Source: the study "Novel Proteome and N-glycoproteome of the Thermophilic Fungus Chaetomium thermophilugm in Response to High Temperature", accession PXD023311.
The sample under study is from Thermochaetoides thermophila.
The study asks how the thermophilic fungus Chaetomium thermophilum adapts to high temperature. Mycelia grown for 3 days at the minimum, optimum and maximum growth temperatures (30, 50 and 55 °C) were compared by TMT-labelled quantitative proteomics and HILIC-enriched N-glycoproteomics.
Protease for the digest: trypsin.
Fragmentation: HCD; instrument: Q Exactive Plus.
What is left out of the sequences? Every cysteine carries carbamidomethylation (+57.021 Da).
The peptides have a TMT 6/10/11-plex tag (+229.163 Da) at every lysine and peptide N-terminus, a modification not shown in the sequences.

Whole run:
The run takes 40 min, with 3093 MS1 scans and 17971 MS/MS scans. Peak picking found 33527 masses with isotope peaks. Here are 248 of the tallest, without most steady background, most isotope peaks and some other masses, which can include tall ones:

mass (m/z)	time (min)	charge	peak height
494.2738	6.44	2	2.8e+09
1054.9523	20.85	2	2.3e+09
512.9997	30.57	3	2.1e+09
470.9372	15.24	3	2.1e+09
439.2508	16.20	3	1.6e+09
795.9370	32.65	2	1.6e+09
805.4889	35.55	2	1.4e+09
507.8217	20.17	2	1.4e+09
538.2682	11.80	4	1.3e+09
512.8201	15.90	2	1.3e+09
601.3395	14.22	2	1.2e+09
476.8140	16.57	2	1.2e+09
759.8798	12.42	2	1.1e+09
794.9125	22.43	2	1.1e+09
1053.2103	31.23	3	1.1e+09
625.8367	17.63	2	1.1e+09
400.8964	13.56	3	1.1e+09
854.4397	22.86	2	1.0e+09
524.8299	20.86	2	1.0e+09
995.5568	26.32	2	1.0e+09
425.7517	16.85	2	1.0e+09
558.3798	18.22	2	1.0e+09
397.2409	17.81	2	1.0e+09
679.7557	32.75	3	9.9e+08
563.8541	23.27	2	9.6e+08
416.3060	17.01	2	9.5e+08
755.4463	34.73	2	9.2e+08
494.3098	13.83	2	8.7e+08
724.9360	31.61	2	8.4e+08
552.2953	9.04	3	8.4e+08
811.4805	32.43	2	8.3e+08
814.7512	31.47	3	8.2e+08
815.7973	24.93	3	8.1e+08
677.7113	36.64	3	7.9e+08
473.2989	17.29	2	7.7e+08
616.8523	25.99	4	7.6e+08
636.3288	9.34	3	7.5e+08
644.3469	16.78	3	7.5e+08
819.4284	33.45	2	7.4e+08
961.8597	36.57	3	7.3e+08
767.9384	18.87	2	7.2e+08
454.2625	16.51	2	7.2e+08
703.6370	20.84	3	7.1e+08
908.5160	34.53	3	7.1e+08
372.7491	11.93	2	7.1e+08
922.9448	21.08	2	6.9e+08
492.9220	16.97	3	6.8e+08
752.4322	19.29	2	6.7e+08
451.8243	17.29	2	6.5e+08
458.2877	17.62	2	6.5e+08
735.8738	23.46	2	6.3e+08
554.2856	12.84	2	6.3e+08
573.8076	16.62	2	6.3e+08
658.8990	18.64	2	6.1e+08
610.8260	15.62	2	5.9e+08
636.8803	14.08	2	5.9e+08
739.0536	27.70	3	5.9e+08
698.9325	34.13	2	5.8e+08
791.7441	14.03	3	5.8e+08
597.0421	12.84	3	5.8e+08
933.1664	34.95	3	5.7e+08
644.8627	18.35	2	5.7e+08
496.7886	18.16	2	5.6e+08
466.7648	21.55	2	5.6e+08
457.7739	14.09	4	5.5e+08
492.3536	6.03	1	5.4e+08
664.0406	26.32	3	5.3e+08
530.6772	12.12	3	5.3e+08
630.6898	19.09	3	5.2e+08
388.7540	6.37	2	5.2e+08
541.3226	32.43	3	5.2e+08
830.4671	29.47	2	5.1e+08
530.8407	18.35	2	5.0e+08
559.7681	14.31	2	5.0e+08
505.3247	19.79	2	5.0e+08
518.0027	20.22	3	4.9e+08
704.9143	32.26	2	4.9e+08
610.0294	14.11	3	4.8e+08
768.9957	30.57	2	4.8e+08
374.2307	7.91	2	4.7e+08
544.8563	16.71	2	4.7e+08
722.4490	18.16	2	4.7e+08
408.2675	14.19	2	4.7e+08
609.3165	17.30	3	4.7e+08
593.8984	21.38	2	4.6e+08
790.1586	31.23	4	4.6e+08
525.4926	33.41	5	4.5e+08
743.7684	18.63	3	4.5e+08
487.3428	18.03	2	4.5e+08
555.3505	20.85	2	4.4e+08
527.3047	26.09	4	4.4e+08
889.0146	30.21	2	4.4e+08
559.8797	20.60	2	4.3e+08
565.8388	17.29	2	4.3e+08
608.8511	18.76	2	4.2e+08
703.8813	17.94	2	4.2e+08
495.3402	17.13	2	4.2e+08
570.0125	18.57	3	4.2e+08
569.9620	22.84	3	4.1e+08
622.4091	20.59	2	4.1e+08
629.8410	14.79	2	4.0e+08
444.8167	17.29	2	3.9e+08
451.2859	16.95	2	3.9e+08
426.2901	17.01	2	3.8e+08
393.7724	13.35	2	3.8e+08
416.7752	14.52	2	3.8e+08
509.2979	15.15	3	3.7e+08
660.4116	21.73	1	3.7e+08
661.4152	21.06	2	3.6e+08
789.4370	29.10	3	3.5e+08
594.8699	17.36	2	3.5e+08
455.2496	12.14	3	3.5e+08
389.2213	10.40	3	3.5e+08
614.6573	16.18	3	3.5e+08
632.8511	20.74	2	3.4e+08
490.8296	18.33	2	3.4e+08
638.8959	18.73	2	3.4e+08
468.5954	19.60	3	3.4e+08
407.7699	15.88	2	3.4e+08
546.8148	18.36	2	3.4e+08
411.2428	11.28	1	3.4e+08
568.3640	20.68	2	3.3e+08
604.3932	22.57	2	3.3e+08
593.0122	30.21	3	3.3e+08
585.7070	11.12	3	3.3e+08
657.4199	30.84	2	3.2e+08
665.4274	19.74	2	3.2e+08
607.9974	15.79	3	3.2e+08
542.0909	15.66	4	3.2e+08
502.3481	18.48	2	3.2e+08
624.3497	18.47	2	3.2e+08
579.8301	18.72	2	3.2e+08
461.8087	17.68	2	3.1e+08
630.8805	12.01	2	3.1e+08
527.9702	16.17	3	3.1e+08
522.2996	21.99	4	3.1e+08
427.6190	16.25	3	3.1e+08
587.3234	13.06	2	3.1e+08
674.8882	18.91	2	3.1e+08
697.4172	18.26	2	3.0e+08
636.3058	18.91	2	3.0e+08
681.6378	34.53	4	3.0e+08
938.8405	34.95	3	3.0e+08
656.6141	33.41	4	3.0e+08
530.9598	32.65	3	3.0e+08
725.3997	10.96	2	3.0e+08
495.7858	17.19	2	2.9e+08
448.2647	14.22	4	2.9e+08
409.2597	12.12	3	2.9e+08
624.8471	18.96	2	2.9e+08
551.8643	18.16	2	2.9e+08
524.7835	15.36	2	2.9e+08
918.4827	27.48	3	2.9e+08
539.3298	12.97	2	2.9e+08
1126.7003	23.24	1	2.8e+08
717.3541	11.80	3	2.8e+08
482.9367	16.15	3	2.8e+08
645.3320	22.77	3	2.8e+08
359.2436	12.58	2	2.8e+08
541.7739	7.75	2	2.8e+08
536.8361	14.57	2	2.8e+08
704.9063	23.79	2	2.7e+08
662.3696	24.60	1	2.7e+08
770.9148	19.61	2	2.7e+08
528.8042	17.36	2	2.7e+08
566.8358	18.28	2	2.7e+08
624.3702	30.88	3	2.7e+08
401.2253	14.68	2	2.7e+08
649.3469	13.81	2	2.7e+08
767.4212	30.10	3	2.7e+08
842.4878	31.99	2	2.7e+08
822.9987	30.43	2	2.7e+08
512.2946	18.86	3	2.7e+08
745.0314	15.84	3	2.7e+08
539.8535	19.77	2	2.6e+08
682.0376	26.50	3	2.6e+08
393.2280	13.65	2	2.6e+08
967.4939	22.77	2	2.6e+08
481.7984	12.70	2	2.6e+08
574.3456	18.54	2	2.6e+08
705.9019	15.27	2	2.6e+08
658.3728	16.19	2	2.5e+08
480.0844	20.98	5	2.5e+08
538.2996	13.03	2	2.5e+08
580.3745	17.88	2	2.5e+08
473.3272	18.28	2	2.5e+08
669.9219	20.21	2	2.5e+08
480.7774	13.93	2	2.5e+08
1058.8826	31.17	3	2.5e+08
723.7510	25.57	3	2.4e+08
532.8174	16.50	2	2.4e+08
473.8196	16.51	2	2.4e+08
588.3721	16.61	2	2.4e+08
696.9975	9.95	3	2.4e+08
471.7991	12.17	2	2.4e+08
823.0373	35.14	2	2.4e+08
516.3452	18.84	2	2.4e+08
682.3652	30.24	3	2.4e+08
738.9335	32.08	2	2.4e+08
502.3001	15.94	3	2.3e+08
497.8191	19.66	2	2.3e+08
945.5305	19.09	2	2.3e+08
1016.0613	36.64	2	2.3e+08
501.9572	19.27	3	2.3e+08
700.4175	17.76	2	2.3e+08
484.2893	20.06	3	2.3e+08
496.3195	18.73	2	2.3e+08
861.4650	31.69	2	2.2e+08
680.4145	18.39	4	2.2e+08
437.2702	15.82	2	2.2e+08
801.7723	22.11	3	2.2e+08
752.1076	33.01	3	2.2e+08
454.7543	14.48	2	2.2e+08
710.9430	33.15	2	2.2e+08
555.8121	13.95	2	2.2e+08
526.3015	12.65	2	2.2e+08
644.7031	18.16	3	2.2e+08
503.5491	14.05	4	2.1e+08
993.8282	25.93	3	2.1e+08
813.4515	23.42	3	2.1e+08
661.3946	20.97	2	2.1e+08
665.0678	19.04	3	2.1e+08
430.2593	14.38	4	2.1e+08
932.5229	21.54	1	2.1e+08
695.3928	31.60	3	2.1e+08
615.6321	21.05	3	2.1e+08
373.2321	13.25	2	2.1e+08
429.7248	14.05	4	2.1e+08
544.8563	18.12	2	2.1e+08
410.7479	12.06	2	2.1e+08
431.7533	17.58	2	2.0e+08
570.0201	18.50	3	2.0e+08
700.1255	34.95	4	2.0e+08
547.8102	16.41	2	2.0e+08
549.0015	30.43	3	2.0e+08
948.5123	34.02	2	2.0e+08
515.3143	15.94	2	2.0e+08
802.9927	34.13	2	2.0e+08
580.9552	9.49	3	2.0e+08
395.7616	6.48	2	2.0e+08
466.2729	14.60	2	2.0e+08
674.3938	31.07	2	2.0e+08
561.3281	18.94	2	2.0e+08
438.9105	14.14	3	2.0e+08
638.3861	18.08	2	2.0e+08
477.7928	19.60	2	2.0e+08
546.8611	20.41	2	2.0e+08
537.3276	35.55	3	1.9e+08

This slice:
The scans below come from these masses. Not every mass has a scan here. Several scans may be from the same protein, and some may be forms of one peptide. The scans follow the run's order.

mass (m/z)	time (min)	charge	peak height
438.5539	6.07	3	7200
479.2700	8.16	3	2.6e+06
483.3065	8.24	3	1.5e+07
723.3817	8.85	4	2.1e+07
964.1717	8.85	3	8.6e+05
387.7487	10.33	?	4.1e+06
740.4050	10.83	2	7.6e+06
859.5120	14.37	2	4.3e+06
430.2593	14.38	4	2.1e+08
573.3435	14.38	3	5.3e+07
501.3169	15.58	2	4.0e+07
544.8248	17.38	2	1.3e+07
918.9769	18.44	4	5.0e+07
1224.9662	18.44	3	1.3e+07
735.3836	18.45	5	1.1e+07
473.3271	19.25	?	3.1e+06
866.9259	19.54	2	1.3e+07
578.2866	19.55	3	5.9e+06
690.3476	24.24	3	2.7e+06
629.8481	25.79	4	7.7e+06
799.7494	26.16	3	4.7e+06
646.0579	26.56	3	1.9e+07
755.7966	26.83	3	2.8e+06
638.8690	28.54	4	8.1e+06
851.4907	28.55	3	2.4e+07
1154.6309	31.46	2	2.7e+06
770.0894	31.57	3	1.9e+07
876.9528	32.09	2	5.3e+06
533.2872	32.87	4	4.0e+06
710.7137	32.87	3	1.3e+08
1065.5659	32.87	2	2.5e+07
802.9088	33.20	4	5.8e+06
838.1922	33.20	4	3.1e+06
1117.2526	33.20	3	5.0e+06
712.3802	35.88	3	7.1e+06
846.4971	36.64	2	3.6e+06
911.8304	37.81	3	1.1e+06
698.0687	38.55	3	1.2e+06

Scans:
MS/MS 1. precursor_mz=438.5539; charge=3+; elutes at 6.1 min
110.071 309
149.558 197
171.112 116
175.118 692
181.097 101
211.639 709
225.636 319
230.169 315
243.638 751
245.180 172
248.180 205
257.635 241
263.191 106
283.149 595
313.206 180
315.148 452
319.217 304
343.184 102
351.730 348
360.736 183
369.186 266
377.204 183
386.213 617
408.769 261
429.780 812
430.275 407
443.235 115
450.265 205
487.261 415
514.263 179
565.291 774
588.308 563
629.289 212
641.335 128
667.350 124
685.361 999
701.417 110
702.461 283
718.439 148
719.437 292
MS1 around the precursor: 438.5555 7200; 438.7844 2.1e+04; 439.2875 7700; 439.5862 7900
Plausible peptides:
  M[Oxidation]HDPTTPNR (prob. 99%)
What each peak is: y1 (175.118), y3 (386.213), y4 (487.261), y5 (588.308), y6 (685.361), y6++ (343.184), b1 (377.204), b2 (514.263), b2++ (257.635), b3 (629.289), b3++ (315.148), y3-NH3 (369.186), y6-H2O (667.350), b2-CH4SO (450.265), b3-CH4SO (565.291), imm. H (110.071), tag ion (230.169)

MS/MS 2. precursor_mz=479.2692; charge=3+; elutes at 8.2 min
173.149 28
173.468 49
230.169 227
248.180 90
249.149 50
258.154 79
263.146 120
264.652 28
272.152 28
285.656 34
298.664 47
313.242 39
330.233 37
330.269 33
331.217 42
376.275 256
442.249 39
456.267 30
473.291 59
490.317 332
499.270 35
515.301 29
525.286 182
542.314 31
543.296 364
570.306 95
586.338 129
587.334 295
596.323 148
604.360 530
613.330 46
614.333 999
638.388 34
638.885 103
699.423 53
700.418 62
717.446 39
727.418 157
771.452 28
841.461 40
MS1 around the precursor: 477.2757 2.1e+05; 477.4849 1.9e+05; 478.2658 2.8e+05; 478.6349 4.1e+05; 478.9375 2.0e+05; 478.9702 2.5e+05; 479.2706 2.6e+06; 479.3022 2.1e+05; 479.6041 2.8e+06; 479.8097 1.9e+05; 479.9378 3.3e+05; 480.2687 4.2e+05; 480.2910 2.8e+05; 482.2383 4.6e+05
Plausible peptides:
  AAEM[Oxidation]ALNNK (prob. 98%)
What each peak is: y1 (376.275), y2 (490.317), y3 (604.360), y4 (717.446), y3-NH3 (587.334), y4-NH3 (700.418), y5-NH3 (771.452), a3 (473.291), tag ion (230.169)

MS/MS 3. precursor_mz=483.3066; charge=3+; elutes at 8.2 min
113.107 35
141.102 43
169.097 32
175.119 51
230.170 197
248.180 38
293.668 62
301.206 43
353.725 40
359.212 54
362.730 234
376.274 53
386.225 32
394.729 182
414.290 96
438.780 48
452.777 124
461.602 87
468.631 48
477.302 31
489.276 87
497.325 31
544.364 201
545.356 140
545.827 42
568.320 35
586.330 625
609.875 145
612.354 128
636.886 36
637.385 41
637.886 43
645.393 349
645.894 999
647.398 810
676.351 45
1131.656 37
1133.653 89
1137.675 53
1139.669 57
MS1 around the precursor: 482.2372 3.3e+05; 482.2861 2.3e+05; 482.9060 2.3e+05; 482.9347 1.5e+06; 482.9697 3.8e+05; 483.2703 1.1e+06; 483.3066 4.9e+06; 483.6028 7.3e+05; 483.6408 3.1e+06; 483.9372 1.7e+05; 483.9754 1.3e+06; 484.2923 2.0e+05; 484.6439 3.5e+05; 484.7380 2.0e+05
Plausible peptides:
  ESTKPAK (prob. 90%)
What each peak is: y1 (376.274), y3 (544.364), y6++ (545.356), b1 (359.212), b4++ (452.777), prec-H2O+++ (477.302), tag ion (230.170)

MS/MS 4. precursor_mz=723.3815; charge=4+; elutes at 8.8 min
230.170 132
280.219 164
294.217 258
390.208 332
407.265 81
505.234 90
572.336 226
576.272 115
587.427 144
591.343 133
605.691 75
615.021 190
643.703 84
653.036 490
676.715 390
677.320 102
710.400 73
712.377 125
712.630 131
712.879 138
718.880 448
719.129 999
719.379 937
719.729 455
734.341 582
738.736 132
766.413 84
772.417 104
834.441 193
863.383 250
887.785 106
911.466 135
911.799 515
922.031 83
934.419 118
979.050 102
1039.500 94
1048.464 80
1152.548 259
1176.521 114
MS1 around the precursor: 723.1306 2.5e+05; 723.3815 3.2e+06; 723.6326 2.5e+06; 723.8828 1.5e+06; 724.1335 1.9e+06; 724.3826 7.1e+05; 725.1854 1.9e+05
Plausible peptides:
  KPETNEKAEGANAEGTADNTR (prob. 99%)
What each peak is: y3 (390.208), y4 (505.234), y5 (576.272), y6 (677.320), y7 (734.341), y8 (863.383), y9 (934.419), y10 (1048.464), y12 (1176.521), y18++ (1039.500), y20++ (1152.548), b1 (587.427), b1++ (294.217), b3++ (407.265), b9+++ (572.336), b10+++ (591.343), b11++ (922.031), b11+++ (615.021), b12++ (979.050), b12+++ (653.036), b13+++ (676.715), b14+++ (719.729), b15+++ (738.736), b16+++ (772.417), b18+++ (834.441), prec-H2O++++ (718.880), prec-NH3++++ (719.129), tag ion (230.170), prec-NH3++++ iso1 (719.379)

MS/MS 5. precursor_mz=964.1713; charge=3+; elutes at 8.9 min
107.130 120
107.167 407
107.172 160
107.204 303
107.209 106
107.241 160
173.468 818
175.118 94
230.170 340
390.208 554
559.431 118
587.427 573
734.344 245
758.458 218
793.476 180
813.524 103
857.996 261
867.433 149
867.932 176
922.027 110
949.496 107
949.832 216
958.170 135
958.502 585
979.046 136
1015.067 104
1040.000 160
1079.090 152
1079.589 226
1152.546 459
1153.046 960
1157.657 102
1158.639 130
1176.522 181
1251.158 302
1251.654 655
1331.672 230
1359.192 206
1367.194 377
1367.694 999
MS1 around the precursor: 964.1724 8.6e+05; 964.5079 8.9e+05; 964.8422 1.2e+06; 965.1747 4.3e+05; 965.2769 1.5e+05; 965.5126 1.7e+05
Same neutral mass as scan 4, in a different charge state and at about the same time. The peaks in common include scan 4's b1, b11++, b12++, y3, y7, y12 and y20++.
Plausible peptides:
  KPETNEKAEGANAEGTADNTR (prob. 99%)
What each peak is: y1 (175.118), y3 (390.208), y7 (734.344), y12 (1176.522), y15++ (867.433), y20++ (1152.546), b1 (587.427), b3 (813.524), b6 (1157.657), b8++ (793.476), b9++ (857.996), b11++ (922.027), b12++ (979.046), b14++ (1079.090), b18++ (1251.158), a1 (559.431), prec-H2O+++ (958.170), prec-NH3+++ (958.502), tag ion (230.170), y15++ iso1 (867.932), b14++ iso1 (1079.589), y20++ iso1 (1153.046), b18++ iso1 (1251.654)

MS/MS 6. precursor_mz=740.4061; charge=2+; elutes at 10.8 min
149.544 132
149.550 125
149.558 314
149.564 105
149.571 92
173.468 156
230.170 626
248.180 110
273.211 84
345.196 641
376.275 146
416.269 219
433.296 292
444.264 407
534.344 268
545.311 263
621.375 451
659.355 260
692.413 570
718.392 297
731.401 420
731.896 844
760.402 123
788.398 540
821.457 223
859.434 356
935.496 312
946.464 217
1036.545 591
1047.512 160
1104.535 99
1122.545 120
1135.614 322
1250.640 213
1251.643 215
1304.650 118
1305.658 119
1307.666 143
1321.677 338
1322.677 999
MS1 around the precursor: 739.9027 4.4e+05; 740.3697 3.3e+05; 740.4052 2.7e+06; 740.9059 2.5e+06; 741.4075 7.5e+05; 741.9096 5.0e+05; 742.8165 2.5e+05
Plausible peptides:
  DVTNEASTGK (prob. 99%)
What each peak is: y1 (376.275), y2 (433.296), y3 (534.344), y4 (621.375), y5 (692.413), y6 (821.457), y7 (935.496), y8 (1036.545), y9 (1135.614), b1 (345.196), b2 (444.264), b3 (545.311), b4 (659.355), b5 (788.398), b6 (859.434), b7 (946.464), b8 (1047.512), b9 (1104.535), a2 (416.269), a5 (760.402), prec-H2O++ (731.401), prec-NH3++ (731.896), tag ion (230.170)

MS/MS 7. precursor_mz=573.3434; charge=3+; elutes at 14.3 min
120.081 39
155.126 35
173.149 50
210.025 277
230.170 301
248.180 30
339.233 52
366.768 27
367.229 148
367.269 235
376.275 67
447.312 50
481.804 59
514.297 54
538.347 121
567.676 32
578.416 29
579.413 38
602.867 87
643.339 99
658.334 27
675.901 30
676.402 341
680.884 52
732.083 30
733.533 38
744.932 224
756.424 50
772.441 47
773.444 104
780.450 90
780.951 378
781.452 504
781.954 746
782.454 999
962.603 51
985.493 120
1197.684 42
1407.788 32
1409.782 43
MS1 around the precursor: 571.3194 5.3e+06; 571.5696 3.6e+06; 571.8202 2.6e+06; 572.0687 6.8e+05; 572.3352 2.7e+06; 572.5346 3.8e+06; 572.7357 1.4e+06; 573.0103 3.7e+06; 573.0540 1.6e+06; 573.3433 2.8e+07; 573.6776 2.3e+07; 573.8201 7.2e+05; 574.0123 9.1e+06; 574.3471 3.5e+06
Plausible peptides:
  HFELGGDKK (prob. 99%)
What each peak is: y1 (376.275), y2 (733.533), y2++ (367.269), y5 (962.603), y5++ (481.804), y6++ (538.347), y7++ (602.867), y8++ (676.402), b1 (367.229), b2 (514.297), b3 (643.339), b4 (756.424), b7 (985.493), a1 (339.233), imm. F (120.081), tag ion (230.170)

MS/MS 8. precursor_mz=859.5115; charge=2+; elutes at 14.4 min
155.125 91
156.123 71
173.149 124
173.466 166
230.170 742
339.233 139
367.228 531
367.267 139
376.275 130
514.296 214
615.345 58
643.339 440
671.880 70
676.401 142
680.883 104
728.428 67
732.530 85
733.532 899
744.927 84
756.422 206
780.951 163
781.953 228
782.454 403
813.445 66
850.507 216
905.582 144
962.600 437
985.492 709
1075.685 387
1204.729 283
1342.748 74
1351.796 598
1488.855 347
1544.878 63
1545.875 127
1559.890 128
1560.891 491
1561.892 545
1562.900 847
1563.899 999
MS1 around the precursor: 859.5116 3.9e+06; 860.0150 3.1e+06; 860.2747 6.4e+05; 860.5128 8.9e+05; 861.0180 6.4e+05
The same neutral mass as scan 7, in a different charge state and at about the same time. Recurring here: that scan's b2, b3, b4, b7, y1, y2, y5 and y8++.
Plausible peptides:
  HFELGGDKK (prob. 99%)
What each peak is: y1 (376.275), y2 (733.532), y4 (905.582), y5 (962.600), y6 (1075.685), y7 (1204.729), y8 (1351.796), y8++ (676.401), b1 (367.228), b2 (514.296), b3 (643.339), b4 (756.422), b5 (813.445), b7 (985.492), b8 (1342.748), b8++ (671.880), a1 (339.233), a3 (615.345), a4 (728.428), prec-H2O++ (850.507), tag ion (230.170)

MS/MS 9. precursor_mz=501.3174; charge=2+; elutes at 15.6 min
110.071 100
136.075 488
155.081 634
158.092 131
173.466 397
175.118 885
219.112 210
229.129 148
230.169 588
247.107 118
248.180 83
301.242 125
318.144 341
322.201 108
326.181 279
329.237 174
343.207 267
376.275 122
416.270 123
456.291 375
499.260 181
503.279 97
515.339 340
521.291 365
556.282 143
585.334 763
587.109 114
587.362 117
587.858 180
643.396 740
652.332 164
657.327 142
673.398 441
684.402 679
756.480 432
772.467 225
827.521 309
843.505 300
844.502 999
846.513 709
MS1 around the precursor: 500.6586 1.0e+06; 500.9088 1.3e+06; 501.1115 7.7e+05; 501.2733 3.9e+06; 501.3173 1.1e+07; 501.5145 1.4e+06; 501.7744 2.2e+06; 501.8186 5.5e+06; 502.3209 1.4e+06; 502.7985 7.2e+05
Plausible peptides:
  VSVQLAR (prob. 99%)
What each peak is: y1 (175.118), y6 (673.398), b1 (329.237), b2 (416.270), b3 (515.339), b4 (643.396), b5 (756.480), b6 (827.521), y1-NH3 (158.092), y2-NH3 (229.129), a1 (301.242), tag ion (230.169)

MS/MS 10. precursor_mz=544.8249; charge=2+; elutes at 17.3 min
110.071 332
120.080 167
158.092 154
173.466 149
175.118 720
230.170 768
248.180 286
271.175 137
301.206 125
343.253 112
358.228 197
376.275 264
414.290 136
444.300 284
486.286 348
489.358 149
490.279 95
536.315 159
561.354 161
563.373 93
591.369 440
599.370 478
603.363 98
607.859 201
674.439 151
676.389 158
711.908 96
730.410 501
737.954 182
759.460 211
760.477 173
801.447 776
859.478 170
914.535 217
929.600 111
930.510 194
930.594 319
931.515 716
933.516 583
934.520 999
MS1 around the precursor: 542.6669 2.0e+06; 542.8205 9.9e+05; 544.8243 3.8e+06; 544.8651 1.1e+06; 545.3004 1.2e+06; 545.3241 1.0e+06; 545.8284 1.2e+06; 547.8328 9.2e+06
Plausible peptides:
  QQIMALR (prob. 99%)
What each peak is: y1 (175.118), y4 (490.279), y5 (603.363), b1 (358.228), b2 (486.286), b3 (599.370), b4 (730.410), b5 (801.447), b6 (914.535), y1-NH3 (158.092), y2-NH3 (271.175), prec-NH3++ (536.315), tag ion (230.170)

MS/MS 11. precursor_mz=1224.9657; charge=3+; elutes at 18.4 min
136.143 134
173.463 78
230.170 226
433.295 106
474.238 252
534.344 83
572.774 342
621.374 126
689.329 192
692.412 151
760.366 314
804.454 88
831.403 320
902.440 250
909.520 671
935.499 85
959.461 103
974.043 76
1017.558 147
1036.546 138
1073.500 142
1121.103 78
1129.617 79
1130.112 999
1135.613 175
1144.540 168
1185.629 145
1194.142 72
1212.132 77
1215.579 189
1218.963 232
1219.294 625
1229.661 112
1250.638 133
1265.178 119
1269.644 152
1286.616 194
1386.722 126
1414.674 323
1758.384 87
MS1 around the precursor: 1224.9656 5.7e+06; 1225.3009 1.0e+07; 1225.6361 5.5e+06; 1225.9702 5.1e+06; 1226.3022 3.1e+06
Compared with scan 6, the neutral mass is about 2193.08 Da heavier. Shared peaks include that scan's y2, y3, y4, y5, y7, y8 and y9.
Plausible peptides:
  EDSGAAAAGNAAAQPQSEPLKDVTNEASTGK (prob. 99%)
What each peak is: y2 (433.295), y3 (534.344), y4 (621.374), y5 (692.412), y7 (935.499), y8 (1036.546), y9 (1135.613), y10 (1250.638), y11++ (804.454), y13++ (909.520), y14++ (974.043), y15++ (1017.558), y17++ (1130.112), y18++ (1194.142), y19++ (1229.661), y20++ (1265.178), b2 (474.238), b5 (689.329), b6 (760.366), b7 (831.403), b8 (902.440), b9 (959.461), b10 (1073.500), b11 (1144.540), b12 (1215.579), b13 (1286.616), b14 (1414.674), b21++ (1212.132), b22++ (1269.644), y17-H2O++ (1121.103), y18-NH3++ (1185.629), prec-H2O+++ (1218.963), prec-NH3+++ (1219.294), tag ion (230.170)

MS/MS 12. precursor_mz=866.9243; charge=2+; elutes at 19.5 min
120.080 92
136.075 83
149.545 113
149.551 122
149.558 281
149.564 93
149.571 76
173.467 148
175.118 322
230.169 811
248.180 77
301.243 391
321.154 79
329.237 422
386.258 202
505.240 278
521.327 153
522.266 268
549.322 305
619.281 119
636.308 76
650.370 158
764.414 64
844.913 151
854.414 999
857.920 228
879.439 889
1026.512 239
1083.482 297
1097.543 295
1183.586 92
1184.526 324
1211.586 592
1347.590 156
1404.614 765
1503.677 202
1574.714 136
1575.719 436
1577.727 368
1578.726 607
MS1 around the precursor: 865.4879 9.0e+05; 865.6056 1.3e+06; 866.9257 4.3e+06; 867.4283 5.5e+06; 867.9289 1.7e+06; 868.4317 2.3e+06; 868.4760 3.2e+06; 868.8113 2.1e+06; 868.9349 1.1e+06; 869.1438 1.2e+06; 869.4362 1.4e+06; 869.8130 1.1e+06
Plausible peptides:
  VGYTGGDFANPSYR (prob. 99%)
What each peak is: y1 (175.118), y4 (522.266), y5 (636.308), y7 (854.414), y10 (1083.482), y11 (1184.526), y12 (1347.590), y13 (1404.614), b1 (329.237), b2 (386.258), b3 (549.322), b4 (650.370), b6 (764.414), b7 (879.439), b8 (1026.512), b9 (1097.543), b10 (1211.586), y2-NH3 (321.154), y4-NH3 (505.240), y5-NH3 (619.281), a1 (301.243), a3 (521.327), a10 (1183.586), prec-H2O++ (857.920), imm. F (120.080), imm. Y (136.075), tag ion (230.169)

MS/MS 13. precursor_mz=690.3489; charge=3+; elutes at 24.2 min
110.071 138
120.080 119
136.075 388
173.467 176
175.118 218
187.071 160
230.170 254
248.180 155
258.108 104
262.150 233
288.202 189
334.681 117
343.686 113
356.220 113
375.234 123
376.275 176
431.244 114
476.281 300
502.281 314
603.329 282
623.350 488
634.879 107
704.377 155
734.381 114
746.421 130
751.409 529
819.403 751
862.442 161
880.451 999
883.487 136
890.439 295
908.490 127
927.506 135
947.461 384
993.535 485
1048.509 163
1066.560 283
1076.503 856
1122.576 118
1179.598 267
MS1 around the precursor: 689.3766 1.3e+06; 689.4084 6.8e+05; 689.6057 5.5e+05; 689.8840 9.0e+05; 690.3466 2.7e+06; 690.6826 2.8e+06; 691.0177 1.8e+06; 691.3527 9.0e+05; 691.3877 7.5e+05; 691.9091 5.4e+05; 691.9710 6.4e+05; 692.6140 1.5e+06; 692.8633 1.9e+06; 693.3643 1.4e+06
Plausible peptides:
  SNATTDAGEIEQFTISR (prob. 99%)
What each peak is: y1 (175.118), y2 (262.150), y3 (375.234), y4 (476.281), y5 (623.350), y6 (751.409), y7 (880.451), y8 (993.535), y9 (1122.576), y10 (1179.598), b2 (431.244), b3 (502.281), b4 (603.329), b5 (704.377), b6 (819.403), b7 (890.439), b8 (947.461), b9 (1076.503), y6-NH3 (734.381), y7-H2O (862.442), a9 (1048.509), internal-DA (187.071), internal-EQ (258.108), imm. F (120.080), tag ion (230.170)

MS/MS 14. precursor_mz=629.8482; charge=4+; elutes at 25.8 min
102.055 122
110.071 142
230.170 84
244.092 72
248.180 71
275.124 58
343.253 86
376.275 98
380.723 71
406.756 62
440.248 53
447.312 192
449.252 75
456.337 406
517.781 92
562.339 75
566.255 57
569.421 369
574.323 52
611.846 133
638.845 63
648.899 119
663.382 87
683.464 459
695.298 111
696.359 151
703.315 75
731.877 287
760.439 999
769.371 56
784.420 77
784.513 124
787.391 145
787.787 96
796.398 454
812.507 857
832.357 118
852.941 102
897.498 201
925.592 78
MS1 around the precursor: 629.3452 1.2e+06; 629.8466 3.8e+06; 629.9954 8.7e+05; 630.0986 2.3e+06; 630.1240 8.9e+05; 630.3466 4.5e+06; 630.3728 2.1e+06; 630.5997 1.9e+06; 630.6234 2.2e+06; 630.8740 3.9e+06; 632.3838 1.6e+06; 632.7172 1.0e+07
Plausible peptides:
  LIINEIEADELHHPTDAK (prob. 99%)
What each peak is: y1 (376.275), y2 (447.312), y3 (562.339), y4 (663.382), y5 (760.439), y5++ (380.723), y6 (897.498), y6++ (449.252), y7++ (517.781), y8++ (574.323), y9++ (638.845), y10++ (696.359), y11++ (731.877), y12++ (796.398), y13++ (852.941), b1 (343.253), b2 (456.337), b3 (569.421), b4 (683.464), b5 (812.507), b6 (925.592), y6-H2O++ (440.248), y12-H2O++ (787.391), a5 (784.513), internal-NE (244.092), internal-HH (275.124), imm. E (102.055), imm. H (110.071), tag ion (230.170)

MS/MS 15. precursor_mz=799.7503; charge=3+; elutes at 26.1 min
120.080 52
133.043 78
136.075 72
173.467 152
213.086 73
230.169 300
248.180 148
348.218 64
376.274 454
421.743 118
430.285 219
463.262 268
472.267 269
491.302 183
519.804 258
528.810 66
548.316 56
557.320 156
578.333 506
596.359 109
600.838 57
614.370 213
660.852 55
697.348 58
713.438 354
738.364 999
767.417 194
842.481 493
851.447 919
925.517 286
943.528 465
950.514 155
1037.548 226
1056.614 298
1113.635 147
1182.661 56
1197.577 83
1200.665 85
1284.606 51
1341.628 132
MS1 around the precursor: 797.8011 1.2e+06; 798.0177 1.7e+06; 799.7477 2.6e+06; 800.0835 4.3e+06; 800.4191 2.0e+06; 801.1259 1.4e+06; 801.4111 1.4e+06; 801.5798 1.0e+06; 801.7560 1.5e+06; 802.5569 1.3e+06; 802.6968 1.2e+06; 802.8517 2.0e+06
Plausible peptides:
  SLPSVETLGSCSVICSDK (prob. 99%)
What each peak is: y1 (376.274), y2 (491.302), y3 (578.333), y4 (738.364), y5 (851.447), y6 (950.514), y7 (1037.548), y8 (1197.577), y9 (1284.606), y10 (1341.628), b2 (430.285), b4 (614.370), b5 (713.438), b6 (842.481), b7 (943.528), b8 (1056.614), b9 (1113.635), b10 (1200.665), b4-H2O (596.359), b7-H2O (925.517), b10-H2O (1182.661), imm. C(cam) (133.043), tag ion (230.169)

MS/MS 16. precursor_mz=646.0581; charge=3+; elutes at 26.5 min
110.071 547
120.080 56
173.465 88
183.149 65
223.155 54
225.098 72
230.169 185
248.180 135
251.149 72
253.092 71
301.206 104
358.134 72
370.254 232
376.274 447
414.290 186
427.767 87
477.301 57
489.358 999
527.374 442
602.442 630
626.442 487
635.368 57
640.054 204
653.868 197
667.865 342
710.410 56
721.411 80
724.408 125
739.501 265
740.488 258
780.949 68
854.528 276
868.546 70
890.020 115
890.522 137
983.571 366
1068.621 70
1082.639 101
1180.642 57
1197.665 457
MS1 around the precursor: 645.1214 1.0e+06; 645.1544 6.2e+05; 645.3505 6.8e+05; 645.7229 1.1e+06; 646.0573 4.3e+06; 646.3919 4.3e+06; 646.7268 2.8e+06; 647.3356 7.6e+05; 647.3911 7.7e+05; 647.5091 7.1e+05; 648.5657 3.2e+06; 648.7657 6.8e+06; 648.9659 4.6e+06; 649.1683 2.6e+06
Plausible peptides:
  AILVNQDVDHLLK (prob. 99%)
What each peak is: y1 (376.274), y2 (489.358), y3 (602.442), y4 (739.501), y4++ (370.254), y5 (854.528), y5++ (427.767), y6++ (477.301), y7 (1068.621), b1 (301.206), b2 (414.290), b3 (527.374), b4 (626.442), b5 (740.488), b6 (868.546), b7 (983.571), b8 (1082.639), b9 (1197.665), b10++ (667.865), b11++ (724.408), b12++ (780.949), b9-NH3 (1180.642), prec-H2O+++ (640.054), internal-HL-CO (223.155), internal-DH-CO (225.098), internal-HL (251.149), internal-DH (253.092), internal-NQD (358.134), imm. H (110.071), tag ion (230.169)

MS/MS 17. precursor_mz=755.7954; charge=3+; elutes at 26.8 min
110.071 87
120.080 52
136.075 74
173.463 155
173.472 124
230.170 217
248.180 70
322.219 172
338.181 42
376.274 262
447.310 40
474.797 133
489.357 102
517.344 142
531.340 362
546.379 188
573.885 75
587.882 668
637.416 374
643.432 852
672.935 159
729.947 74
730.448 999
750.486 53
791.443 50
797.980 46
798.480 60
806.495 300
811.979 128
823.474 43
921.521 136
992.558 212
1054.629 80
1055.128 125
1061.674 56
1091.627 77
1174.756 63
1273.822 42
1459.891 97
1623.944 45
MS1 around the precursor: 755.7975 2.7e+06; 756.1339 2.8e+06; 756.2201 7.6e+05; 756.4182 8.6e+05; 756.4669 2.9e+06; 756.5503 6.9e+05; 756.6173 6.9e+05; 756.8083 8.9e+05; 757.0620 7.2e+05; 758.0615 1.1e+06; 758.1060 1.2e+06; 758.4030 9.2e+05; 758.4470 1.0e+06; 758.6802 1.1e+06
Plausible peptides:
  YKPTILVADYPGLK (prob. 99%)
What each peak is: y1 (376.274), y2 (489.357), y3 (546.379), y4 (643.432), y4++ (322.219), y5 (806.495), y6 (921.521), y7 (992.558), y8 (1091.627), b2 (750.486), b4++ (474.797), b5 (1061.674), b5++ (531.340), b6 (1174.756), b6++ (587.882), b7 (1273.822), b7++ (637.416), b8++ (672.935), b9 (1459.891), b9++ (730.448), b10++ (811.979), imm. Y (136.075), tag ion (230.170)

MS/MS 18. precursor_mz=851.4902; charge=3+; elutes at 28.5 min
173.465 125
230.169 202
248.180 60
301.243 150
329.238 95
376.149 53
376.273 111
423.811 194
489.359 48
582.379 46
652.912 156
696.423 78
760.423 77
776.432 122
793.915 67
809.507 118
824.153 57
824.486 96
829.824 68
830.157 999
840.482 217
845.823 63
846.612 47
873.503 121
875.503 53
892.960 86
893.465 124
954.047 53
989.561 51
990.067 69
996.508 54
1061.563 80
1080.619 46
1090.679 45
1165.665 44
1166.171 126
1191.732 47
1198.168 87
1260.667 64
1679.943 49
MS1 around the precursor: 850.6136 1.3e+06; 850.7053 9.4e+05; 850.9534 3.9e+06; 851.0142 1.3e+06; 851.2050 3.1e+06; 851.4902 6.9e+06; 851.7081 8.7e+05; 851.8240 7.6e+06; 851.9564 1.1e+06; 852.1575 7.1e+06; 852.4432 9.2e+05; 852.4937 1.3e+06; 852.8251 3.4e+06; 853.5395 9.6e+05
Plausible peptides:
  VM[Oxidation]VANLPYDLTEDKLK (prob. 99%)
What each peak is: y1 (376.273), y2 (489.359), y3 (846.612), y3++ (423.811), y5 (1090.679), y6 (1191.732), y7++ (652.912), y10 (1679.943), y10++ (840.482), y12++ (954.047), y13++ (989.561), b1 (329.238), b5 (760.423), b6 (873.503), b4-CH4SO (582.379), b5-CH4SO (696.423), b6-CH4SO (809.507), a1 (301.243), prec-CH4SO+++ (830.157), prec-NH3+++ (845.823), internal-PYD (376.149), tag ion (230.169), y13++ iso1 (990.067)

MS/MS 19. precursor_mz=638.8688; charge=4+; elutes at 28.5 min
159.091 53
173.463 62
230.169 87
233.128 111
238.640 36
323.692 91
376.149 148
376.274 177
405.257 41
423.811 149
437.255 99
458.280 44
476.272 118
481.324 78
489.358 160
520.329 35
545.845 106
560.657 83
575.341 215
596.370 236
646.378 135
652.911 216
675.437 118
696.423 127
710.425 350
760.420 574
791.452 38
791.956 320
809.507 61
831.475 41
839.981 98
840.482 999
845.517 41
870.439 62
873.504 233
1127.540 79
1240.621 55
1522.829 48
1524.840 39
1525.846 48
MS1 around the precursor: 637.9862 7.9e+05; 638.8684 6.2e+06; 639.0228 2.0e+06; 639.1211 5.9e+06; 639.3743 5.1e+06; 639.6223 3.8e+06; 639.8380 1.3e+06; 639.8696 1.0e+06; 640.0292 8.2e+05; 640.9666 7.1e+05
The same neutral mass as scan 18, in a different charge state and at about the same time. Shared peaks include that scan's b5, b6, y1, y2, y3++, y7++ and y10++.
Plausible peptides:
  VM[Oxidation]VANLPYDLTEDKLK (prob. 99%)
What each peak is: y1 (376.274), y2 (489.358), y3++ (423.811), y4++ (481.324), y5++ (545.845), y6++ (596.370), y7++ (652.911), y8++ (710.425), y9++ (791.956), y10++ (840.482), y10+++ (560.657), b2 (476.272), b3 (575.341), b4 (646.378), b5 (760.420), b6 (873.504), y10-H2O++ (831.475), b5-CH4SO (696.423), b6-CH4SO (809.507), internal-PYD (376.149), tag ion (230.169)

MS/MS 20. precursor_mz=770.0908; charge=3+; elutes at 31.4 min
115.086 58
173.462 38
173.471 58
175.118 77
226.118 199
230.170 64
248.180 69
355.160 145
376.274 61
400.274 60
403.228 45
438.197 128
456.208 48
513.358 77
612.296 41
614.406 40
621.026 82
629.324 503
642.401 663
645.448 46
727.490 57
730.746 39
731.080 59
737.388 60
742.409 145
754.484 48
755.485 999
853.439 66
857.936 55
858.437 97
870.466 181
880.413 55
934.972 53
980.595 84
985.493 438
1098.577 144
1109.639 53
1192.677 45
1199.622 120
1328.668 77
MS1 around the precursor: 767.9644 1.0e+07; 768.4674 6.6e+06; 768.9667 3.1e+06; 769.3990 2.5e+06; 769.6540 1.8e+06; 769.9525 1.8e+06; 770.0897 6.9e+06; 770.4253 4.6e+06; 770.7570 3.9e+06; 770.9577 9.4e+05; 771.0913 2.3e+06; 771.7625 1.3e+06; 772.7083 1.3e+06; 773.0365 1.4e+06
Plausible peptides:
  AVLELPQETIDQLPEVER (prob. 99%)
What each peak is: y1 (175.118), y3 (403.228), y5 (629.324), y6 (742.409), y7 (870.466), y8 (985.493), y9 (1098.577), y10 (1199.622), y11 (1328.668), b2 (400.274), b3 (513.358), b4 (642.401), b5 (755.485), b7 (980.595), b8 (1109.639), y5-NH3 (612.296), y7-NH3 (853.439), b9-H2O (1192.677), a4 (614.406), a5 (727.490), internal-PQ (226.118), internal-PQE (355.160), internal-PQET (456.208), tag ion (230.170)

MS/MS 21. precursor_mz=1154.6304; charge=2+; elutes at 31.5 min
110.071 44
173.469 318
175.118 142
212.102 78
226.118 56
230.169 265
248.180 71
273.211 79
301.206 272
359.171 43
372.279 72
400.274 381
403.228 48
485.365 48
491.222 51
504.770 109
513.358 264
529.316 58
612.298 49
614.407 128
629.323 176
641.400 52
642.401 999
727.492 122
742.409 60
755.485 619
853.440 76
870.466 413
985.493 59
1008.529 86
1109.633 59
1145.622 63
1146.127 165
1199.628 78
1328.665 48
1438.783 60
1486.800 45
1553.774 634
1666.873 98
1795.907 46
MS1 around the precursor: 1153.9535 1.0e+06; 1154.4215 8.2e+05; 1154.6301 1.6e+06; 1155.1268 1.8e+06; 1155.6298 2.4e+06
Same neutral mass as scan 20, at another charge and at about the same time. Shared peaks include that scan's y1, y3, y5, y6, y7, y8, y10 and y11.
Plausible peptides:
  AVLELPQETIDQLPEVER (prob. 99%)
What each peak is: y1 (175.118), y3 (403.228), y5 (629.323), y6 (742.409), y7 (870.466), y8 (985.493), y10 (1199.628), y11 (1328.665), y13 (1553.774), y14 (1666.873), y15 (1795.907), b1 (301.206), b2 (400.274), b3 (513.358), b4 (642.401), b5 (755.485), b8 (1109.633), b11 (1438.783), y5-NH3 (612.298), y7-NH3 (853.440), a1 (273.211), a2 (372.279), a3 (485.365), a4 (614.407), a5 (727.492), prec-H2O++ (1145.622), internal-PQ (226.118), tag ion (230.169), prec-H2O++ iso1 (1146.127)

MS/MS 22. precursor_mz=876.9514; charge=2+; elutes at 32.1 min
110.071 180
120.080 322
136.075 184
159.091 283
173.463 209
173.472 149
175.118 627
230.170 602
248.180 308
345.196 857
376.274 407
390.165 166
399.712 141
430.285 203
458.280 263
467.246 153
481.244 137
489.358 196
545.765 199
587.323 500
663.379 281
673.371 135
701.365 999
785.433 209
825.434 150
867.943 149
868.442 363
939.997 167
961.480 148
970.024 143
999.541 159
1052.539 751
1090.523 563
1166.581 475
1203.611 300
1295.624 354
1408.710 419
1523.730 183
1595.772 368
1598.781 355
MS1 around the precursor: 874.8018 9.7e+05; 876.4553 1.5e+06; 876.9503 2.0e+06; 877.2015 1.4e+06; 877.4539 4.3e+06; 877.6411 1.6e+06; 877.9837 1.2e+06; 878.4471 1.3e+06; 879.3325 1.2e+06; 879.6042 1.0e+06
Plausible peptides:
  DIENPYELFVER (prob. 99%)
What each peak is: y1 (175.118), y5 (663.379), y8 (1052.539), y9 (1166.581), y10 (1295.624), y11 (1408.710), b1 (345.196), b2 (458.280), b3 (587.323), b4 (701.365), b6 (961.480), b7 (1090.523), b8 (1203.611), a2 (430.285), a4 (673.371), prec-H2O++ (867.943), prec-NH3++ (868.442), internal-PYE (390.165), imm. F (120.080), imm. Y (136.075), tag ion (230.170)

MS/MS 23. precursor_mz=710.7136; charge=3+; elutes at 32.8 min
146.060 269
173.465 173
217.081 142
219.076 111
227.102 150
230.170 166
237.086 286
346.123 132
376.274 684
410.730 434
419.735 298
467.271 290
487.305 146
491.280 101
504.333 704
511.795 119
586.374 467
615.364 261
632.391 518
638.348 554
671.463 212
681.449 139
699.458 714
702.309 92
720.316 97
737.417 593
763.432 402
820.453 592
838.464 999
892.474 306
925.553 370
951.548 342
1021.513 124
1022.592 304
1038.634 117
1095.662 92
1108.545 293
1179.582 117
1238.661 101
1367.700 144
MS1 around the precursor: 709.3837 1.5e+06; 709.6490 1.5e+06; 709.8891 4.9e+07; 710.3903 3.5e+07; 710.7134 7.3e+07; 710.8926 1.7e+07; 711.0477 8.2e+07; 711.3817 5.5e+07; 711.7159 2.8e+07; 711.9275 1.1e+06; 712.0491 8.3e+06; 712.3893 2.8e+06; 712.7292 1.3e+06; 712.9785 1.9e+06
Plausible peptides:
  GFGFVTLASEEMQQK (prob. 99%)
What each peak is: y1 (376.274), y2 (504.333), y3 (632.391), y4 (763.432), y5 (892.474), y6 (1021.513), y7 (1108.545), y8 (1179.582), b3 (491.280), b4 (638.348), b5 (737.417), b6 (838.464), b7 (951.548), b8 (1022.592), b10 (1238.661), b11 (1367.700), y2-NH3 (487.305), y3-NH3 (615.364), b6-H2O (820.453), internal-SE (217.081), internal-SEE (346.123), tag ion (230.170)

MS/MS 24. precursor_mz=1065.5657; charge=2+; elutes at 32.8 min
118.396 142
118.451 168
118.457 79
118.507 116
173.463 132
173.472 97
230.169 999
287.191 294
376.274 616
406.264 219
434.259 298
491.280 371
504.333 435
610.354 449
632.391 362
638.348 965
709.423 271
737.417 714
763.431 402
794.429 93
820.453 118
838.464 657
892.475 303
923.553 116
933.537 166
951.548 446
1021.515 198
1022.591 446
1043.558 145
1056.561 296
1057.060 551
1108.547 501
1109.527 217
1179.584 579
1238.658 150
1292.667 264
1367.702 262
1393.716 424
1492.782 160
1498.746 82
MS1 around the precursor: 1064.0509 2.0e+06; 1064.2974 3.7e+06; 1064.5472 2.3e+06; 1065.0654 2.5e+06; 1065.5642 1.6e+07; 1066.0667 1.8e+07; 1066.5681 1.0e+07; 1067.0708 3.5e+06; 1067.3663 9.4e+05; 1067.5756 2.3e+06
The same neutral mass as scan 23, at another charge and at about the same time. The peaks in common include that scan's y1, y2, y3, y4, y5, y6, y7 and y8.
Plausible peptides:
  GFGFVTLASEEMQQK (prob. 99%)
What each peak is: y1 (376.274), y2 (504.333), y3 (632.391), y4 (763.431), y5 (892.475), y6 (1021.515), y7 (1108.547), y8 (1179.584), y9 (1292.667), y10 (1393.716), y11 (1492.782), b1 (287.191), b2 (434.259), b3 (491.280), b4 (638.348), b5 (737.417), b6 (838.464), b7 (951.548), b8 (1022.591), b10 (1238.658), b11 (1367.702), b12 (1498.746), b6-H2O (820.453), b7-H2O (933.537), a2 (406.264), a4 (610.354), a5 (709.423), a7 (923.553), prec-H2O++ (1056.561), prec-NH3++ (1057.060), tag ion (230.169)

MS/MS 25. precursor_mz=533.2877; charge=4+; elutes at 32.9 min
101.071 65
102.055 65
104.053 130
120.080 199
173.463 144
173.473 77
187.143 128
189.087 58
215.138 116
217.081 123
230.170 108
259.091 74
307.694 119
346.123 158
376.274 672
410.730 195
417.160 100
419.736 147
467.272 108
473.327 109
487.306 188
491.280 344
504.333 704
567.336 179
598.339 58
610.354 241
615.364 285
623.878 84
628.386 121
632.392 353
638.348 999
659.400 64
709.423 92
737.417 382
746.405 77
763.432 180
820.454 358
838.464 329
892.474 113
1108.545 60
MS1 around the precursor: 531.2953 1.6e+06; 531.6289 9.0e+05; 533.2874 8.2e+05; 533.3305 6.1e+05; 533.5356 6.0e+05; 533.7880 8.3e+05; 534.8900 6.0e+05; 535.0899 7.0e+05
Same neutral mass as scan 23, in a different charge state and at about the same time. Shared peaks include scan 23's b5, b6, y1, y2, y3, y4, y5 and y7.
Plausible peptides:
  GFGFVTLASEEMQQK (prob. 99%)
What each peak is: y1 (376.274), y2 (504.333), y3 (632.392), y4 (763.432), y5 (892.474), y7 (1108.545), b3 (491.280), b4 (638.348), b5 (737.417), b6 (838.464), y2-NH3 (487.306), y3-NH3 (615.364), y4-NH3 (746.405), b6-H2O (820.454), a4 (610.354), a5 (709.423), internal-TL-CO (187.143), internal-SE-CO (189.087), internal-TL (215.138), internal-SE (217.081), internal-EE (259.091), internal-SEE (346.123), internal-ASEE (417.160), imm. Q (101.071), imm. E (102.055), imm. M (104.053), imm. F (120.080), tag ion (230.170)

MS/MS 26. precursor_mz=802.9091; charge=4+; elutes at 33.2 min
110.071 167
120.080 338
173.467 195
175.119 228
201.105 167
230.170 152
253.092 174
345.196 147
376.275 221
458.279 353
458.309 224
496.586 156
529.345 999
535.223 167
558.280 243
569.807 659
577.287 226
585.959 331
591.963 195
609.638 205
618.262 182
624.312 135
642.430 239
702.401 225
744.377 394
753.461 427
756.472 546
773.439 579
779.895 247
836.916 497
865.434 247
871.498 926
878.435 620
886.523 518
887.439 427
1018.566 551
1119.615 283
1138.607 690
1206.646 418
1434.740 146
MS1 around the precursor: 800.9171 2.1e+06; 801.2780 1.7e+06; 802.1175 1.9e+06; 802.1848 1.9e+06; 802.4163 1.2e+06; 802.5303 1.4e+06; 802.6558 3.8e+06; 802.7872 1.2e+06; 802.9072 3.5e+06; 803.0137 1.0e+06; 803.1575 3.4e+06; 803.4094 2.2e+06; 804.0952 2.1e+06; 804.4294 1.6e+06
Plausible peptides:
  DIPFAIHDPHDANTPMSTFDNIAAVLR with an M+1 precursor (prob. 99%)
What each peak is: y1 (175.119), y4 (458.309), y5 (529.345), y6 (642.430), y7 (756.472), y8 (871.498), y9 (1018.566), y10 (1119.615), y11 (1206.646), y13 (1434.740), b1 (345.196), b2 (458.279), b4 (702.401), b5 (773.439), b6 (886.523), b8 (1138.607), b8++ (569.807), b11++ (744.377), b11+++ (496.586), b12++ (779.895), b13++ (836.916), b13+++ (558.280), b14++ (887.439), b14+++ (591.963), b15+++ (624.312), b14-H2O++ (878.435), internal-HD (253.092), internal-PHDAN (535.223), imm. H (110.071), imm. F (120.080), tag ion (230.170)

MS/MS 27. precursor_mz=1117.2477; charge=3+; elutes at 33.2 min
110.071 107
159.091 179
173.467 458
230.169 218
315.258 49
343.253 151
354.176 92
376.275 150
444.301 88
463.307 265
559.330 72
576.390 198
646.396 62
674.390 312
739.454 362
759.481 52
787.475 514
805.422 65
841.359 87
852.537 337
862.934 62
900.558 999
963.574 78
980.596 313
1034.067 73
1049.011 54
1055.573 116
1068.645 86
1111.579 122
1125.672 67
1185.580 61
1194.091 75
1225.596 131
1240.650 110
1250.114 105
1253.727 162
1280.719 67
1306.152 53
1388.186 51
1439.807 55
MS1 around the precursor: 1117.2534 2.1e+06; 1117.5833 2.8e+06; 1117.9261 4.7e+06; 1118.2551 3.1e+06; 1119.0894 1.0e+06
Plausible peptides:
  ITTEILPAGQWWDAEEYHQLYLSK (prob. 99%)
What each peak is: y1 (376.275), y2 (463.307), y3 (576.390), y4 (739.454), y5 (852.537), y6 (980.596), y7++ (559.330), y8 (1280.719), y11++ (805.422), y12++ (862.934), y14++ (1049.011), y18++ (1225.596), b1 (343.253), b2 (444.301), b4 (674.390), b5 (787.475), b6 (900.558), b8 (1068.645), b9 (1125.672), b10 (1253.727), b11 (1439.807), b18++ (1185.580), b20++ (1306.152), y6-NH3 (963.574), a1 (315.258), a4 (646.396), a5 (759.481), prec-NH3+++ (1111.579), internal-PAGQ (354.176), imm. H (110.071), imm. W (159.091), tag ion (230.169)

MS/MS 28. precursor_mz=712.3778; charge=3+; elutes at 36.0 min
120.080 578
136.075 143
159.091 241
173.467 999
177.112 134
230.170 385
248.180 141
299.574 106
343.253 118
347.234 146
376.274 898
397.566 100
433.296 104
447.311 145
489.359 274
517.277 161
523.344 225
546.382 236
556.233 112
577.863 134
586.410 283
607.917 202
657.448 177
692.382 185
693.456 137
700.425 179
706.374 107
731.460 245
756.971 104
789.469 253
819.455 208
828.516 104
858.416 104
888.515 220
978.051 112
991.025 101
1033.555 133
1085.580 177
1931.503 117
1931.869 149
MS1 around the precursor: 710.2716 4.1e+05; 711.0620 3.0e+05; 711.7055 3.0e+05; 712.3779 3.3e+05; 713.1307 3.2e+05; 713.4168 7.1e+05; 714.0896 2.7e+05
Plausible peptides: unidentified

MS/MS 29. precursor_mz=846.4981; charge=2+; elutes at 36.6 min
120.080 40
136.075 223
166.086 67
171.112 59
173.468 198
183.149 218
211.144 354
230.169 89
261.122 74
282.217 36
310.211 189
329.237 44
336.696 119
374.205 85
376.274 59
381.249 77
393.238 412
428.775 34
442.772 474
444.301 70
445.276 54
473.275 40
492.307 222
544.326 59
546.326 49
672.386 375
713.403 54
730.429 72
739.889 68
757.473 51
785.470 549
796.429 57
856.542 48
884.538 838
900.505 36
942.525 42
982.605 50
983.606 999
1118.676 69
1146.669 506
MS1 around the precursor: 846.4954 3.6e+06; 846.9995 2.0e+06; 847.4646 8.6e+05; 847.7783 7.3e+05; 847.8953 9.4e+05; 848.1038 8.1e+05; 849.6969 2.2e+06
Plausible peptides:
  VSQQLVVYPLVAF (prob. 99%)
What each peak is: y1 (166.086), y5 (546.326), b1 (329.237), b3 (544.326), b4 (672.386), b5 (785.470), b6 (884.538), b7 (983.606), b8 (1146.669), a5 (757.473), a6 (856.542), a8 (1118.676), internal-VA (171.112), internal-PL-CO (183.149), internal-PL (211.144), internal-YP (261.122), internal-PLV (310.211), internal-YPL (374.205), internal-PLVA (381.249), internal-VYPL (473.275), imm. F (120.080), imm. Y (136.075), tag ion (230.169)

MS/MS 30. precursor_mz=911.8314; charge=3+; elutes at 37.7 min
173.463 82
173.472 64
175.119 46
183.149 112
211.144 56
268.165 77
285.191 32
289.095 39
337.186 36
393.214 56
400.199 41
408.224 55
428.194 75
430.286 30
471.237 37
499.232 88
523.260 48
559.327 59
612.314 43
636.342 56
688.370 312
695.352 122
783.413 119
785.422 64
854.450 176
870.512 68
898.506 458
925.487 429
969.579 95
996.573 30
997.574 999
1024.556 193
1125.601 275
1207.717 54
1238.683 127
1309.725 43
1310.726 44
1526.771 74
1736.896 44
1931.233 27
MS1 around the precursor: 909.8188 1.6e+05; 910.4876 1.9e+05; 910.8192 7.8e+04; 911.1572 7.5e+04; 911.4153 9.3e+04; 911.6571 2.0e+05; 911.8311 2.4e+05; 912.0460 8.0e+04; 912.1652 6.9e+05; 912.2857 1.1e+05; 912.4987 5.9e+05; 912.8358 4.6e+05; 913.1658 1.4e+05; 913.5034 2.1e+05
Plausible peptides:
  SLEEPLVPIGCALTVAAFINAYR (prob. 99%)
What each peak is: y1 (175.119), y4 (523.260), y5 (636.342), y6 (783.413), y7 (854.450), y8 (925.487), y9 (1024.556), y10 (1125.601), y11 (1238.683), y12 (1309.725), y14 (1526.771), y16 (1736.896), b2 (430.286), b3 (559.327), b4 (688.370), b5 (785.422), b6 (898.506), b7 (997.574), b9 (1207.717), a6 (870.512), a7 (969.579), internal-PL-CO (183.149), internal-PL (211.144), internal-PIG (268.165), internal-GCA (289.095), internal-PIGC (428.194), internal-PIGCA (499.232), internal-PIGCAL (612.314), y12 iso1 (1310.726)

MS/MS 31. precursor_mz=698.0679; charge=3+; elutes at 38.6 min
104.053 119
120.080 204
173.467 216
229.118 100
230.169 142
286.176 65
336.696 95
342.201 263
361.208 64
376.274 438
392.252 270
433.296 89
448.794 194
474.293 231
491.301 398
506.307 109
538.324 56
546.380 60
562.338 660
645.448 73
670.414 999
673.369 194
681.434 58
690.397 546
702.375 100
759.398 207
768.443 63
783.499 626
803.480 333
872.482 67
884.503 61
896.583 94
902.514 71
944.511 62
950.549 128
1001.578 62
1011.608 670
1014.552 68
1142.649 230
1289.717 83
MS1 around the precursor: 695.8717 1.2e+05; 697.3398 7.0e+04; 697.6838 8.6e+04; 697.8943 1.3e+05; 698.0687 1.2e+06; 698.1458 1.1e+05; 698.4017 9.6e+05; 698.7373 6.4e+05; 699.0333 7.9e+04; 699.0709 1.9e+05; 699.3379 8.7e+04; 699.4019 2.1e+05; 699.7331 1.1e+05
Plausible peptides:
  MLPVILDMFLQADK (prob. 99%)
What each peak is: y1 (376.274), y2 (491.301), y3 (562.338), y4 (690.397), y5 (803.480), y6 (950.549), b1 (361.208), b2 (474.293), b4 (670.414), b5 (783.499), b6 (896.583), b7 (1011.608), b8 (1142.649), b9 (1289.717), y4-NH3 (673.369), y4-H2O++ (336.696), internal-LD (229.118), internal-ILD (342.201), internal-PVILD (538.324), imm. M (104.053), imm. F (120.080), tag ion (230.169)

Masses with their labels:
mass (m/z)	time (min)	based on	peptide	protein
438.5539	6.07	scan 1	M[Oxidation]HDPTTPNR	peptide-methionine (S)-S-oxide reductase (G0SI17)
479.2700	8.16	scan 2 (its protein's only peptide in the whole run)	AAEM[Oxidation]ALNNK	Ribonuclease III-like protein (G0RYA4) (rests on one peptide)
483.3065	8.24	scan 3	ESTKPAK	RRM domain-containing protein (G0S6C7)
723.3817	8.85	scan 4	KPETNEKAEGANAEGTADNTR	RRM domain-containing protein (G0S6C7)
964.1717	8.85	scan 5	KPETNEKAEGANAEGTADNTR	RRM domain-containing protein (G0S6C7)
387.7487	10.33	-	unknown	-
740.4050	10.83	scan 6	DVTNEASTGK	RRM domain-containing protein (G0S6C7)
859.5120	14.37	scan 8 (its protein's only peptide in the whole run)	HFELGGDKK	60S ribosomal protein L44-like protein (G0SBZ6) (rests on one peptide)
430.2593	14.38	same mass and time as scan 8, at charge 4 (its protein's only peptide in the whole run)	HFELGGDKK	60S ribosomal protein L44-like protein (G0SBZ6) (rests on one peptide)
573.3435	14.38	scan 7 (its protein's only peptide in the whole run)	HFELGGDKK	60S ribosomal protein L44-like protein (G0SBZ6) (rests on one peptide)
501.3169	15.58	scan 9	VSVQLAR	RRM domain-containing protein (G0S6C7)
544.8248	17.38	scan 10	QQIMALR	Putative polyadenylation factor (G0SCJ6)
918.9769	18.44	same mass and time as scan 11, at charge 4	EDSGAAAAGNAAAQPQSEPLKDVTNEASTGK	RRM domain-containing protein (G0S6C7)
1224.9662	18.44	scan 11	EDSGAAAAGNAAAQPQSEPLKDVTNEASTGK	RRM domain-containing protein (G0S6C7)
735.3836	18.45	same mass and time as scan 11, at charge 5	EDSGAAAAGNAAAQPQSEPLKDVTNEASTGK	RRM domain-containing protein (G0S6C7)
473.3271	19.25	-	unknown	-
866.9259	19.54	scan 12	VGYTGGDFANPSYR	peptide-methionine (S)-S-oxide reductase (G0SI17)
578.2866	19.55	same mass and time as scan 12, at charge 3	VGYTGGDFANPSYR	peptide-methionine (S)-S-oxide reductase (G0SI17)
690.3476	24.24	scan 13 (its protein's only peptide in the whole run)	SNATTDAGEIEQFTISR	Uncharacterized protein (G0RZI9) (rests on one peptide)
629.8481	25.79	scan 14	LIINEIEADELHHPTDAK	Uncharacterized protein (G0SHG1)
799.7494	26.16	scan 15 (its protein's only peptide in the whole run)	SLPSVETLGSCSVICSDK	Calcium-transporting ATPase (G0SBN4) (rests on one peptide)
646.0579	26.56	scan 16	AILVNQDVDHLLK	DMAP1-binding domain-containing protein (G0S415)
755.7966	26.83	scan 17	YKPTILVADYPGLK	DMAP1-binding domain-containing protein (G0S415)
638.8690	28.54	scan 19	VM[Oxidation]VANLPYDLTEDKLK	RRM domain-containing protein (G0S6C7)
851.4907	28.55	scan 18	VM[Oxidation]VANLPYDLTEDKLK	RRM domain-containing protein (G0S6C7)
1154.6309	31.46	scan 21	AVLELPQETIDQLPEVER	Putative polyadenylation factor (G0SCJ6)
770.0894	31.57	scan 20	AVLELPQETIDQLPEVER	Putative polyadenylation factor (G0SCJ6)
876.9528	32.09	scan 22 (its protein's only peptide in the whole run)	DIENPYELFVER	Uncharacterized protein (G0SGQ8) (rests on one peptide)
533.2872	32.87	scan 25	GFGFVTLASEEMQQK	RRM domain-containing protein (G0S6C7)
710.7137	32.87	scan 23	GFGFVTLASEEMQQK	RRM domain-containing protein (G0S6C7)
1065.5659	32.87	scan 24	GFGFVTLASEEMQQK	RRM domain-containing protein (G0S6C7)
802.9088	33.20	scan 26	DIPFAIHDPHDANTPMSTFDNIAAVLR with an M+1 precursor	DMAP1-binding domain-containing protein (G0S415)
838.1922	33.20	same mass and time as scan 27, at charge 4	ITTEILPAGQWWDAEEYHQLYLSK	peptide-methionine (S)-S-oxide reductase (G0SI17)
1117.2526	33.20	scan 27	ITTEILPAGQWWDAEEYHQLYLSK	peptide-methionine (S)-S-oxide reductase (G0SI17)
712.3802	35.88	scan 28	unknown	-
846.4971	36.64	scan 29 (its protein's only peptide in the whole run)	VSQQLVVYPLVAF	Uncharacterized protein (G0SE71) (rests on one peptide)
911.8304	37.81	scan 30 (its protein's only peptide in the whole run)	SLEEPLVPIGCALTVAAFINAYR	HIG1 domain-containing protein (G0SAX4) (rests on one peptide)
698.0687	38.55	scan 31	MLPVILDMFLQADK	Uncharacterized protein (G0SHG1)

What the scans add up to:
- Scans 1, 12 and 27: 3 peptides of peptide-methionine (S)-S-oxide reductase (CTHT_0074160, G0SI17, Chaetomium thermophilum). These scans cover residues 44-57, 91-99 and 139-162 of its 182 residues.
- Scans 3, 4, 5, 6, 9, 11, 18, 19, 23, 24 and 25: 7 peptides of RRM domain-containing protein (CTHT_0034440, G0S6C7, Chaetomium thermophilum). These scans cover residues 123-150, 183-220, 244-259 and 296-310 of its 369 residues.
- Scans 10, 20 and 21: 2 peptides of Putative polyadenylation factor (CTHT_0057470, G0SCJ6, Chaetomium thermophilum). These scans cover residues 261-285 of its 294 residues.
- Scans 14 and 31: 2 peptides of Uncharacterized protein (CTHT_0069900, G0SHG1, Chaetomium thermophilum). These scans cover residues 168-181 and 222-239 of its 394 residues.
- Scans 16, 17 and 26: 3 peptides of DMAP1-binding domain-containing protein (CTHT_0022200, G0S415, Chaetomium thermophilum). These scans cover residues 253-279, 548-561 and 1151-1163 of its 1799 residues.